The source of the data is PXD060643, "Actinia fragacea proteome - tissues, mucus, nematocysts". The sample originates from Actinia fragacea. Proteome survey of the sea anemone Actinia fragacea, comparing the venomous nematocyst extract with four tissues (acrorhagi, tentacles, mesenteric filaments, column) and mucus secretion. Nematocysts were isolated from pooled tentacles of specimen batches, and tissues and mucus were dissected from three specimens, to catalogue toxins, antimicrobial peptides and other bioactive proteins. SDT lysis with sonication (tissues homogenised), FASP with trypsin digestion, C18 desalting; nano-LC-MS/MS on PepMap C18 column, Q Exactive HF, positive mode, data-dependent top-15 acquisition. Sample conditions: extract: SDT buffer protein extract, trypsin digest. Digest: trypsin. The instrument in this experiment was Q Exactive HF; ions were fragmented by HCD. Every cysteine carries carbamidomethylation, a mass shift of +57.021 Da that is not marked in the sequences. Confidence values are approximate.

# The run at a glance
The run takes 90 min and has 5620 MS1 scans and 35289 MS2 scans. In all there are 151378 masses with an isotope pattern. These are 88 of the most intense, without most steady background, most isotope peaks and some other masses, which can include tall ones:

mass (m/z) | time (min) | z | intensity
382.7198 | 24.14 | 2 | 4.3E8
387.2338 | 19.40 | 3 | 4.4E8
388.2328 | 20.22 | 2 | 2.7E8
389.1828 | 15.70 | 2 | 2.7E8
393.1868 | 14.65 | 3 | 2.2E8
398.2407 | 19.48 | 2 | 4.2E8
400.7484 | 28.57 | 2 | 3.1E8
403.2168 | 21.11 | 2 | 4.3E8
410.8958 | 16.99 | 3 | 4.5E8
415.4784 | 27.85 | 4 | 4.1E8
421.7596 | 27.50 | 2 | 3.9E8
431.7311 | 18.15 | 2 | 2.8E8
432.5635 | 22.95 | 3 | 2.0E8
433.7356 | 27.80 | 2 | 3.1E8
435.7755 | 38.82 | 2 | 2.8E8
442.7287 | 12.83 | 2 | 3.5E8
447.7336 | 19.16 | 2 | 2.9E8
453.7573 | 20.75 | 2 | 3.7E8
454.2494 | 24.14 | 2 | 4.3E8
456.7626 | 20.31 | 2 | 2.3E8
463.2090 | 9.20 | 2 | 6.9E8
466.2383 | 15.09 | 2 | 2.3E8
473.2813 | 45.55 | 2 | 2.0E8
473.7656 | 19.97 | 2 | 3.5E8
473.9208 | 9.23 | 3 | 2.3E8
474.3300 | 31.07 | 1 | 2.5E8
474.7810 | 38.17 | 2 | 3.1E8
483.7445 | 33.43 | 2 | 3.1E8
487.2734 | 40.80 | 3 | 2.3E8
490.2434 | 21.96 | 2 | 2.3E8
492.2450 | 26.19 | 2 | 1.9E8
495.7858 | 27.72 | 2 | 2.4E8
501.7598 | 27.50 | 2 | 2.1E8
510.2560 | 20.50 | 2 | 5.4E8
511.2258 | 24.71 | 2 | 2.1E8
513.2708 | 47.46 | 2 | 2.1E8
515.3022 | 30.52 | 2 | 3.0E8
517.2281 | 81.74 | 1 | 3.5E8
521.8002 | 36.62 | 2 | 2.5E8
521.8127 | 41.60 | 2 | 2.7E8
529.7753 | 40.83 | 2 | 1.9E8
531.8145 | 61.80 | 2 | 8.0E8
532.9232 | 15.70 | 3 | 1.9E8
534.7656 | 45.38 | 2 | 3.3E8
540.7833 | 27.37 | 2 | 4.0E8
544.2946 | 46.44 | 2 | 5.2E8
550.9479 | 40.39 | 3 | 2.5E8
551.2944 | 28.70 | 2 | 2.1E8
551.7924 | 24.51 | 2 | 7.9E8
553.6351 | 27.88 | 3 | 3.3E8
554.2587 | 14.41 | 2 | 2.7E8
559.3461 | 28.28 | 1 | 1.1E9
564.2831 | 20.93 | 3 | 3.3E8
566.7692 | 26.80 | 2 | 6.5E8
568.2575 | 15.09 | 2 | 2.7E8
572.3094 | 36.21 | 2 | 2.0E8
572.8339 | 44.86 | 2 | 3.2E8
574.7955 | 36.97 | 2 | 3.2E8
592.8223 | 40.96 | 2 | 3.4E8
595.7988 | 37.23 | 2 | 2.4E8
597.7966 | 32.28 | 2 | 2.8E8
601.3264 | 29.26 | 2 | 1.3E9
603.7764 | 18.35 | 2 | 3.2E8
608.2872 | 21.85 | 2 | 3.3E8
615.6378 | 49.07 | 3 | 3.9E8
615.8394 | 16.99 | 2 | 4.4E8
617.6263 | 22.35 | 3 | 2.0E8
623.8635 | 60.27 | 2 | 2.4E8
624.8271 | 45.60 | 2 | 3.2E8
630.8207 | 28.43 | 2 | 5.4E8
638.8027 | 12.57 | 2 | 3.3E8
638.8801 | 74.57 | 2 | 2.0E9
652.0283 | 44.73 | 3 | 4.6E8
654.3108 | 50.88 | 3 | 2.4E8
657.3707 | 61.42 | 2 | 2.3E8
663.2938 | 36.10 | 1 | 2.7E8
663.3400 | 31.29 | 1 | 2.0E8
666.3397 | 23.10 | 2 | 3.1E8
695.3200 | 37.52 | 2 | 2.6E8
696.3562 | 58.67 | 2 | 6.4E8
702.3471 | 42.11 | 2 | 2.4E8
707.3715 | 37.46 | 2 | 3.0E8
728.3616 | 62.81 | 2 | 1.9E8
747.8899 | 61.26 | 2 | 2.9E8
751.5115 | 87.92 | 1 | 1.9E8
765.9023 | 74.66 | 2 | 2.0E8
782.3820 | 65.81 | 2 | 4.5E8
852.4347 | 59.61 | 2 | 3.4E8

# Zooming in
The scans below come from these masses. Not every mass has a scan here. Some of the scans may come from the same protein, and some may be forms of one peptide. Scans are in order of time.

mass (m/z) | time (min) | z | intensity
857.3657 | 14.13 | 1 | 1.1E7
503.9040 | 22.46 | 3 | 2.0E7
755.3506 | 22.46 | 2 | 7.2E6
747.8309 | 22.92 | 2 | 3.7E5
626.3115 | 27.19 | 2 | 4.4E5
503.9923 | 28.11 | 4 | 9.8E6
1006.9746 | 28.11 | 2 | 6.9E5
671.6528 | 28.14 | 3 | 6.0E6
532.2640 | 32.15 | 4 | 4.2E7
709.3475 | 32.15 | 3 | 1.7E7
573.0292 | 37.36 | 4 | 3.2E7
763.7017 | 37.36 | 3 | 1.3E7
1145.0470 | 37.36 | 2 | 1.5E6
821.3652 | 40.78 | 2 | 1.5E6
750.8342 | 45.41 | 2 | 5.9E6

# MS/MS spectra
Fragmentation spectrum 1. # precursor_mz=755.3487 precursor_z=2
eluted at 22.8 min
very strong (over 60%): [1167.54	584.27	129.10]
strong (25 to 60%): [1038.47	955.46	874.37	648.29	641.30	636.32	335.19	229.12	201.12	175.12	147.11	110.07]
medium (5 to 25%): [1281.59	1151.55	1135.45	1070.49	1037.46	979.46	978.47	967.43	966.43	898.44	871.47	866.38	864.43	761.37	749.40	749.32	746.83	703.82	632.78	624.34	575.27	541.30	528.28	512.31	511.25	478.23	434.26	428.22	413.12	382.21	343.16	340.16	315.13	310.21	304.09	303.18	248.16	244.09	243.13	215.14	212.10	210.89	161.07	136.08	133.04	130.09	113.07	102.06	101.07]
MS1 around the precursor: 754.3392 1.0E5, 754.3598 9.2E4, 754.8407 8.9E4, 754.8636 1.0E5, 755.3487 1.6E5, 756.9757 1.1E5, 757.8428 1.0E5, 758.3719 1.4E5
Fragment matches:
mz,ion
101.07,immonium Q
102.06,immonium E
110.07,immonium H
175.12,y1
201.12,a2
212.10,internal-NP
229.12,b2
303.18,y2
343.16,b3
478.23,y8 2+
575.27,y10-H2O 2+
584.27,y10 2+
632.78,y11-NH3 2+
641.30,y11 2+
648.29,y5
746.83,parent-NH3 2+
749.32,b7
761.37,y6
898.44,y7
955.46,y8
1070.49,y9
1167.54,y10
1281.59,y11
Suggested sequence: DLNPDGHLSEEQR
Probability correct: 0.99
From: Failed axon connections homolog (LOC116292858, A0A6P8HM51, Actinia tenebrosa)

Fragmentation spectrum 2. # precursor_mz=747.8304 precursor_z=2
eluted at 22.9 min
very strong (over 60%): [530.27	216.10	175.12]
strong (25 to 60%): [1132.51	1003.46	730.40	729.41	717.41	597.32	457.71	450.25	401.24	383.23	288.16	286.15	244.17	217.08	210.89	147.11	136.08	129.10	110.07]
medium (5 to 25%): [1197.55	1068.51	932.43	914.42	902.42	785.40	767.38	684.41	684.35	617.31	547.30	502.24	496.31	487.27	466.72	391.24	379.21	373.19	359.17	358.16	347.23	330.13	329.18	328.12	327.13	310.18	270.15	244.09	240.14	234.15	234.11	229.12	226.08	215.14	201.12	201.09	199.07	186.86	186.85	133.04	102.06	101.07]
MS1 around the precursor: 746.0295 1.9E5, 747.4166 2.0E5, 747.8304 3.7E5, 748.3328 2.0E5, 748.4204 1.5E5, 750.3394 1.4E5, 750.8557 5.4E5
Fragment matches:
mz,ion
102.06,y1-H2O
110.07,immonium H
216.10,y2-H2O
217.08,y2-NH3
234.11,y2
330.13,internal-AEE
379.21,b4
450.25,b5
457.71,b9-H2O 2+
466.72,b9 2+
502.24,b10 2+
597.32,b6
684.35,b7
767.38,b8-H2O
785.40,b8
914.42,b9-H2O
932.43,b9
1003.46,b10
1068.51,b11-CH4SO
1132.51,b11
1197.55,b12-CH4SO
Suggested sequence: AVAHAFSTM[Oxidation]AEENT
Probability correct: 0.99
From: Failed axon connections homolog (LOC116292858, A0A6P8HM51, Actinia tenebrosa)

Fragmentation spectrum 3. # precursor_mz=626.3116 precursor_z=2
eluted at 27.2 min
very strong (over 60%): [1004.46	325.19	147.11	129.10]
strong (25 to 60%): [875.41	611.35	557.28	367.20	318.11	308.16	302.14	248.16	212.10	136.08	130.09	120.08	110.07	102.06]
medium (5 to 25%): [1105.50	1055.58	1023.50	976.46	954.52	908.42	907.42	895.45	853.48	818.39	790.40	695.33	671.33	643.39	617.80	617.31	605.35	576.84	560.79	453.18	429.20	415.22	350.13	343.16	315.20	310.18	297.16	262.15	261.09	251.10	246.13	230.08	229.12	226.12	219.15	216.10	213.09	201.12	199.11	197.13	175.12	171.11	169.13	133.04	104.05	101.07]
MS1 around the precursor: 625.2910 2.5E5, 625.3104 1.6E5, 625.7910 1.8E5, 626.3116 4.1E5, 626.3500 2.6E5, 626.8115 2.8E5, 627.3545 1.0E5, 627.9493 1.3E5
Fragment matches:
mz,ion
102.06,immonium E
120.08,immonium F
129.10,y1-H2O
130.09,y1-NH3
147.11,y1
248.16,y2
557.28,b4
617.31,parent-H2O 2+
617.80,parent-NH3 2+
671.33,b5
695.33,y6
790.40,a6
818.39,b6
875.41,b7
976.46,a8
1004.46,b8
1105.50,b9
Suggested sequence: RWVDNFGETK
Probability correct: 0.99
From: Failed axon connections homolog (LOC116292858, A0A6P8HM51, Actinia tenebrosa)

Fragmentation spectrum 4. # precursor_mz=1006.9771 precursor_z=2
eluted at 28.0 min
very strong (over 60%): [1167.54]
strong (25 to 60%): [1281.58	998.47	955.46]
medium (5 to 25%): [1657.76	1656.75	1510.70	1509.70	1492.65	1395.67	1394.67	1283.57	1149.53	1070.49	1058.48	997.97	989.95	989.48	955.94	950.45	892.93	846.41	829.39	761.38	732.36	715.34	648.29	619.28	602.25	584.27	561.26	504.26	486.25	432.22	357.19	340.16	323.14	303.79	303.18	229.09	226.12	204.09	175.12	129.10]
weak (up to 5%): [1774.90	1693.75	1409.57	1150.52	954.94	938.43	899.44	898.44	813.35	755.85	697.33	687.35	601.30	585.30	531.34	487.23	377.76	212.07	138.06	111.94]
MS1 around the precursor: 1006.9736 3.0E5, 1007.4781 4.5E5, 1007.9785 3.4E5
Against scan 1, this peptide measures about 503.26 Da heavier. Recurring here: that scan's y5, y6, y7, y8, y9, y10, y10 2+ and y11. Moved by the same mass, divided by the ion's charge: that scan's b2 to 732.36 (b6 here), b3 to 846.41 (b7 here), y11 2+ to 892.93 (y15 2+ here).
Fragment matches:
mz,ion
175.12,y1
212.07,b2-NH3
229.09,b2
303.18,y2
340.16,b3-NH3
357.19,b3
432.22,y3
486.25,b4-H2O
487.23,b4-NH3
504.26,b4
561.26,y4
584.27,y10 2+
602.25,b5-NH3
619.28,b5
648.29,y5
715.34,b6-NH3
732.36,b6
761.38,y6
829.39,b7-NH3
846.41,b7
892.93,y15 2+
898.44,y7
899.44,y7 13C
938.43,y8-NH3
955.46,y8
997.97,parent-H2O 2+
998.47,parent-NH3 2+
1058.48,b9
1070.49,y9
1149.53,y10-H2O
1150.52,y10-NH3
1167.54,y10
1281.58,y11
1394.67,y12
1395.67,y12 13C
1492.65,y13-NH3
1509.70,y13
1510.70,y13 13C
1656.75,y14
1657.76,y14 13C
1693.75,b15-NH3
Suggested sequence: NNKFDLNPDGHLSEEQR
Probability correct: 0.99
From: Failed axon connections homolog (LOC116292858, A0A6P8HM51, Actinia tenebrosa)

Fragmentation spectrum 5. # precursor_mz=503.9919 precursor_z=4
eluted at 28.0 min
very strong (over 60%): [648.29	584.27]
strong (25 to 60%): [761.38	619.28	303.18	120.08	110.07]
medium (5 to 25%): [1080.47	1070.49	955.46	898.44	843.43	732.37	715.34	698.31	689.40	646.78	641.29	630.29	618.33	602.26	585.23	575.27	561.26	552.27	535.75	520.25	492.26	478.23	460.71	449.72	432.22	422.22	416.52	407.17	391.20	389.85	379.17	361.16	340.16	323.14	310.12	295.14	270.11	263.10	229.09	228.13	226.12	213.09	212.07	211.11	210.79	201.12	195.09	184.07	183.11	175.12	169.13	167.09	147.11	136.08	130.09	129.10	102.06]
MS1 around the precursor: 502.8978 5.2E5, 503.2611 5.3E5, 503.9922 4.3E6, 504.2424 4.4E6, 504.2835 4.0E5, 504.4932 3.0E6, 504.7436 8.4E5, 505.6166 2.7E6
Same neutral mass as scan 4, in a different charge state and at about the same time. The peaks in common include that scan's y3, y4, y5, y6, y7, y8, y9 and y10 2+.
Fragment matches:
mz,ion
102.06,immonium E
110.07,immonium H
120.08,immonium F
167.09,internal-GH-CO
175.12,y1
183.11,internal-LS-H2O
195.09,internal-GH
201.12,internal-LS
212.07,b2-NH3
213.09,internal-PD
228.13,internal-LN
229.09,b2
263.10,internal-FD
270.11,internal-PDG
303.18,y2
310.12,internal-DGH
340.16,b3-NH3
389.85,y10 3+
391.20,internal-KFD
407.17,internal-PDGH
432.22,y3
449.72,y7 2+
478.23,y8 2+
520.25,internal-PDGHL
535.75,y9 2+
561.26,y4
575.27,y10-H2O 2+
584.27,y10 2+
602.26,b5-NH3
619.28,b5
630.29,y5-H2O
641.29,y11 2+
648.29,y5
715.34,b6-NH3
732.37,b6
761.38,y6
898.44,y7
955.46,y8
1070.49,y9
Suggested sequence: NNKFDLNPDGHLSEEQR
Probability correct: 0.99
From: Failed axon connections homolog (LOC116292858, A0A6P8HM51, Actinia tenebrosa)

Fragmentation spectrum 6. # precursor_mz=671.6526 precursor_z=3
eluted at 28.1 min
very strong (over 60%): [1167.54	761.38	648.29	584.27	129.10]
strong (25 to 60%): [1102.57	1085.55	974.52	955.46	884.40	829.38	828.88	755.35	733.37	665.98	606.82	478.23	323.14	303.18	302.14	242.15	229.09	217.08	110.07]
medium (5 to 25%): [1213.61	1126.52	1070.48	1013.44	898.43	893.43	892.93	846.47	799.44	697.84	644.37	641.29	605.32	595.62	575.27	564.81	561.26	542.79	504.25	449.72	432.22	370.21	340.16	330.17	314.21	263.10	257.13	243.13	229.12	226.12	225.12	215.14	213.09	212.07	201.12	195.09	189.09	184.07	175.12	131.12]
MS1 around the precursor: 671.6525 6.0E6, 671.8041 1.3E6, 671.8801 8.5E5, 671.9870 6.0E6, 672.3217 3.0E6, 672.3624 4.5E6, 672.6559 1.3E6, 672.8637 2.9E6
The same neutral mass as scan 5, at another charge and at about the same time. Recurring here: that scan's y5, y6, y7 2+, y8, y8 2+, y9, y10 2+ and y11 2+.
Fragment matches:
mz,ion
110.07,immonium H
175.12,y1
189.09,internal-SE-CO
195.09,internal-GH
201.12,internal-LS
212.07,b2-NH3
213.09,internal-PD
217.08,internal-SE
229.09,b2
229.12,internal-DL
263.10,internal-FD
303.18,y2
330.17,internal-LSE
340.16,b3-NH3
432.22,y3
449.72,y7 2+
478.23,y8 2+
504.25,b4
561.26,y4
575.27,y10-H2O 2+
584.27,y10 2+
595.62,y15 3+
641.29,y11 2+
648.29,y5
665.98,parent-NH3 3+
697.84,y12 2+
755.35,y13 2+
761.38,y6
828.88,y14 2+
829.38,b7-NH3
892.93,y15 2+
893.43,y15 2+ 13C
955.46,y8
1070.48,y9
1167.54,y10
Suggested sequence: NNKFDLNPDGHLSEEQR
Probability correct: 0.99
From: Failed axon connections homolog (LOC116292858, A0A6P8HM51, Actinia tenebrosa)

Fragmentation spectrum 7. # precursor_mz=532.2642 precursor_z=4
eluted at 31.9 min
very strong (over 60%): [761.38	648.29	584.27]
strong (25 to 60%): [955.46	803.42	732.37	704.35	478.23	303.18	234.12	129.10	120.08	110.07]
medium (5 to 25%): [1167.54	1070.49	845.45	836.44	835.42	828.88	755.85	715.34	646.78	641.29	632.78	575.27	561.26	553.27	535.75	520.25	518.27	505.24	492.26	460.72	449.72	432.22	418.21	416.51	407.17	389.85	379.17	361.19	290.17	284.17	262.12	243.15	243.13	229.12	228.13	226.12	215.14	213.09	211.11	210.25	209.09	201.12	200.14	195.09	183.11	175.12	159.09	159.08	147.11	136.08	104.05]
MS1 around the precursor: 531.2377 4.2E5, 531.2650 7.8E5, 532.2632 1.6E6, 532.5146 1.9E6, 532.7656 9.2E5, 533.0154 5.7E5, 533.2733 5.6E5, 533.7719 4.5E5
Compared with scan 4, the neutral mass is about 113.09 Da heavier. The peaks in common include that scan's y3, y4, y5, y6, y8, y9, y10 and y10 2+. Shifted by that mass: that scan's b5 to 732.37 (b6 here), b6 to 845.45 (b7 here).
Fragment matches:
mz,ion
110.07,immonium H
120.08,immonium F
175.12,y1
183.11,internal-LS-H2O
195.09,internal-GH
200.14,a2
201.12,internal-LS
211.11,b2-NH3
213.09,internal-PD
228.13,b2
229.12,internal-DL
243.15,internal-NK
303.18,y2
389.85,y10 3+
407.17,internal-PDGH
432.22,y3
449.72,y7 2+
478.23,y8 2+
505.24,internal-NKFD
520.25,internal-PDGHL
535.75,y9 2+
561.26,y4
575.27,y10-H2O 2+
584.27,y10 2+
632.78,y11-NH3 2+
641.29,y11 2+
648.29,y5
715.34,b6-NH3
732.37,b6
761.38,y6
828.88,y14 2+
845.45,b7
955.46,y8
1070.49,y9
1167.54,y10
Suggested sequence: LNNKFDLNPDGHLSEEQR
Probability correct: 0.99
From: Failed axon connections homolog (LOC116292858, A0A6P8HM51, Actinia tenebrosa)

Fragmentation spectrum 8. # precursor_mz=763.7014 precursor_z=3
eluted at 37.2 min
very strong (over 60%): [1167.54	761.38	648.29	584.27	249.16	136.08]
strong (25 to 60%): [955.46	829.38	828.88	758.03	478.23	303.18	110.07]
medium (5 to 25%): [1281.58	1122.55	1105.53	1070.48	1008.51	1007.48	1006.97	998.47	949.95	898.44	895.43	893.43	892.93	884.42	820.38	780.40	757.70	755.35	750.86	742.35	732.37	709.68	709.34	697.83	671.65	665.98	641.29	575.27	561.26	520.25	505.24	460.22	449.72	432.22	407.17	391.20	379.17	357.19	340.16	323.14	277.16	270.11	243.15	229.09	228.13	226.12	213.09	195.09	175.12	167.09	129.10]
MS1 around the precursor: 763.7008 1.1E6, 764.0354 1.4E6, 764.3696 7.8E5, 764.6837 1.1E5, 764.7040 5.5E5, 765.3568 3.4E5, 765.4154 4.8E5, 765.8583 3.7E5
Against scan 7, the neutral mass is about 163.05 Da heavier. Shared peaks include that scan's y7 2+, y8, y8 2+, y9, y10, y10 2+, y11 2+ and y14 2+. Shifted by that mass: that scan's b2 to 391.20 (b3 here), b6 to 895.43 (b7 here), b7 to 1008.51 (b8 here).
Fragment matches:
mz,ion
110.07,immonium H
136.08,immonium Y
167.09,internal-GH-CO
175.12,y1
195.09,internal-GH
213.09,internal-PD
228.13,internal-LN
229.09,internal-NN
243.15,internal-NK
249.16,a2
270.11,internal-PDG
277.16,b2
303.18,y2
357.19,internal-NNK
391.20,b3
407.17,internal-PDGH
432.22,y3
449.72,y7 2+
478.23,y8 2+
505.24,b4
520.25,internal-PDGHL
561.26,y4
575.27,y10-H2O 2+
584.27,y10 2+
641.29,y11 2+
648.29,y5
671.65,y17 3+
697.83,y12 2+
709.34,y18 3+
709.68,y18 3+ 13C
755.35,y13 2+
757.70,parent-H2O 3+
758.03,parent-NH3 3+
761.38,y6
780.40,b6
820.38,y14-NH3 2+
828.88,y14 2+
829.38,y14 2+ 13C
884.42,y15-NH3 2+
892.93,y15 2+
893.43,y15 2+ 13C
895.43,b7
898.44,y7
949.95,y16 2+
955.46,y8
998.47,y17-NH3 2+
1006.97,y17 2+
1007.48,y17 2+ 13C
1008.51,b8
1070.48,y9
1105.53,b9-NH3
1122.55,b9
1167.54,y10
1281.58,y11
Suggested sequence: YLNNKFDLNPDGHLSEEQR
Probability correct: 0.99
From: Failed axon connections homolog (LOC116292858, A0A6P8HM51, Actinia tenebrosa)

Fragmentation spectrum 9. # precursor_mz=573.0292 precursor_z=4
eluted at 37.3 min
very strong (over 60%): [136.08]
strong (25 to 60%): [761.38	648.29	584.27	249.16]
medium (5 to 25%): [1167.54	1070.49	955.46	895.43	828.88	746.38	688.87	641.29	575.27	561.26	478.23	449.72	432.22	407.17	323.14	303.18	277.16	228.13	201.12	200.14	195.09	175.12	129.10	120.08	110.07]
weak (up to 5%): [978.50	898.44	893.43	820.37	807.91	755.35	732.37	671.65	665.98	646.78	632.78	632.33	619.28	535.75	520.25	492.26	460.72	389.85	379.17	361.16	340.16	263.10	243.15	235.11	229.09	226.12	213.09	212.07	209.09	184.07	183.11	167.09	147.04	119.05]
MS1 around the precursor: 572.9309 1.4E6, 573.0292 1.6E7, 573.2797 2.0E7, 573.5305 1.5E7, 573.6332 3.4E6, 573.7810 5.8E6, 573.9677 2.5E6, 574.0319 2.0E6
Same neutral mass as scan 8, in a different charge state and at about the same time. Shared peaks include scan 8's y8 2+, y9, y10, y10 2+, y11 2+, y13 2+, y14 2+ and y17 3+.
Fragment matches:
mz,ion
110.07,immonium H
120.08,immonium F
136.08,immonium Y
167.09,internal-GH-CO
175.12,y1
183.11,internal-LS-H2O
195.09,internal-GH
200.14,internal-LN-CO
201.12,internal-LS
213.09,internal-PD
228.13,internal-LN
229.09,internal-NN
235.11,internal-FD-CO
243.15,internal-NK
249.16,a2
263.10,internal-FD
277.16,b2
303.18,y2
389.85,y10 3+
407.17,internal-PDGH
432.22,y3
449.72,y7 2+
478.23,y8 2+
520.25,internal-PDGHL
535.75,y9 2+
561.26,y4
575.27,y10-H2O 2+
584.27,y10 2+
632.78,y11-NH3 2+
641.29,y11 2+
648.29,y5
671.65,y17 3+
755.35,y13 2+
761.38,y6
820.37,y14-NH3 2+
828.88,y14 2+
895.43,b7
898.44,y7
955.46,y8
1070.49,y9
1167.54,y10
Suggested sequence: YLNNKFDLNPDGHLSEEQR
Probability correct: 0.99
From: Failed axon connections homolog (LOC116292858, A0A6P8HM51, Actinia tenebrosa)

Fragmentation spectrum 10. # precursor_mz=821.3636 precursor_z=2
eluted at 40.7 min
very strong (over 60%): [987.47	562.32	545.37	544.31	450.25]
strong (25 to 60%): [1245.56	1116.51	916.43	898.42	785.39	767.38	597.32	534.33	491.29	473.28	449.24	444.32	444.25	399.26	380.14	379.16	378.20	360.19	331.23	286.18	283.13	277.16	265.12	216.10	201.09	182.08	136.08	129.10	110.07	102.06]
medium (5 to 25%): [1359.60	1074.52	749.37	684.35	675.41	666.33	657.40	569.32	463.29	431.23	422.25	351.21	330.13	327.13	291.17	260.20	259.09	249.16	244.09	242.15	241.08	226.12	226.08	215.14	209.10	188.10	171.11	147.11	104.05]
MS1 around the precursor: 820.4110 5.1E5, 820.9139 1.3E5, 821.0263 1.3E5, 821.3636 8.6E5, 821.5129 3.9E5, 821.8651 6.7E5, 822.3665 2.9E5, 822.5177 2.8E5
Compared with scan 2, this peptide measures about 147.07 Da heavier. The peaks in common include scan 2's b5, b6, b7 and b8.
Fragment matches:
mz,ion
102.06,immonium E
104.05,immonium M
110.07,immonium H
136.08,immonium Y
171.11,b2
182.08,y1
242.15,b3
265.12,y2-H2O
283.13,y2
330.13,internal-AEE
379.16,y3-H2O
380.14,y3-NH3
422.25,a5
450.25,b5
569.32,a6
597.32,b6
666.33,b7-H2O
684.35,b7
767.38,b8-H2O
785.39,b8
898.42,b9-H2O
916.43,b9
987.47,b10
1116.51,b11
1245.56,b12
1359.60,b13
Suggested sequence: AVAHAFSTMAEENTY
Probability correct: 0.99
From: Failed axon connections homolog (LOC116292858, A0A6P8HM51, Actinia tenebrosa)

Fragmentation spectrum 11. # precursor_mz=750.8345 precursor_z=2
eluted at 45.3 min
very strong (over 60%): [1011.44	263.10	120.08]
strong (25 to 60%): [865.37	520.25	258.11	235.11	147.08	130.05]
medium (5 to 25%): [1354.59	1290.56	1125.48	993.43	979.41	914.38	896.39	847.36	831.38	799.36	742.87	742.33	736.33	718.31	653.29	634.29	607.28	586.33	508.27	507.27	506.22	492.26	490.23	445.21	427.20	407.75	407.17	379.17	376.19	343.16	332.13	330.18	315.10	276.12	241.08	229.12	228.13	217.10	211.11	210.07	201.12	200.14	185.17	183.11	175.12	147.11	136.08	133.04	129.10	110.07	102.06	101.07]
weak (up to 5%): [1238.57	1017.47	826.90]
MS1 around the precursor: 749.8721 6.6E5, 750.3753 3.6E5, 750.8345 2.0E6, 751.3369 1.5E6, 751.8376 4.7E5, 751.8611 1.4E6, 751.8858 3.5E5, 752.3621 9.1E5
Fragment matches:
mz,ion
101.07,immonium Q
102.06,immonium E
110.07,immonium H
120.08,immonium F
130.05,y1-NH3
147.08,y1
183.11,internal-LS-H2O
200.14,internal-LN-CO
201.12,internal-LS
228.13,internal-LN
229.12,internal-DL
235.11,a2
258.11,y2-H2O
263.10,b2
276.12,y2
343.16,internal-DLN
376.19,b3
407.17,internal-PDGH
490.23,b4
506.22,y9 2+
520.25,internal-PDGHL
607.28,internal-PDGHLS
799.36,y7
896.39,b8
914.38,y8
993.43,y9-H2O
1011.44,y9
1125.48,y10
1238.57,y11
1354.59,b12
Suggested sequence: FDLNPDGHLSEEQ
Probability correct: 0.99
From: Failed axon connections homolog (LOC116292858, A0A6P8HM51, Actinia tenebrosa)

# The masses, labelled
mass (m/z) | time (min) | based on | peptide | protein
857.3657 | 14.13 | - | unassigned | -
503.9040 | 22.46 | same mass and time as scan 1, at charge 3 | DLNPDGHLSEEQR | Failed axon connections homolog (A0A6P8HM51)
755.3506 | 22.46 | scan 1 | DLNPDGHLSEEQR | Failed axon connections homolog (A0A6P8HM51)
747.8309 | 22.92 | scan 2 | AVAHAFSTM[Oxidation]AEENT | Failed axon connections homolog (A0A6P8HM51)
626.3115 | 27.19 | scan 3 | RWVDNFGETK | Failed axon connections homolog (A0A6P8HM51)
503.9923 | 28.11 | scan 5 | NNKFDLNPDGHLSEEQR | Failed axon connections homolog (A0A6P8HM51)
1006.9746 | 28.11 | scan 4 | NNKFDLNPDGHLSEEQR | Failed axon connections homolog (A0A6P8HM51)
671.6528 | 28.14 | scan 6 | NNKFDLNPDGHLSEEQR | Failed axon connections homolog (A0A6P8HM51)
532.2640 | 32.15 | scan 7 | LNNKFDLNPDGHLSEEQR | Failed axon connections homolog (A0A6P8HM51)
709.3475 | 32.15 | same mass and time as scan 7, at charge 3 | LNNKFDLNPDGHLSEEQR | Failed axon connections homolog (A0A6P8HM51)
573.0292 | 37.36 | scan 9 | YLNNKFDLNPDGHLSEEQR | Failed axon connections homolog (A0A6P8HM51)
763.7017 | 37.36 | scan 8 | YLNNKFDLNPDGHLSEEQR | Failed axon connections homolog (A0A6P8HM51)
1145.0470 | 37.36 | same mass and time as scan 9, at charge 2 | YLNNKFDLNPDGHLSEEQR | Failed axon connections homolog (A0A6P8HM51)
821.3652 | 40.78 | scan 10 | AVAHAFSTMAEENTY | Failed axon connections homolog (A0A6P8HM51)
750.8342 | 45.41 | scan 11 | FDLNPDGHLSEEQ | Failed axon connections homolog (A0A6P8HM51)

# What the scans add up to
- Scans 1, 2, 3, 4, 5, 6, 7, 8, 9, 10 and 11: 8 peptides of Failed axon connections homolog (LOC116292858, A0A6P8HM51, Actinia tenebrosa). These scans cover residues 132-165 and 172-181 of its 402 residues.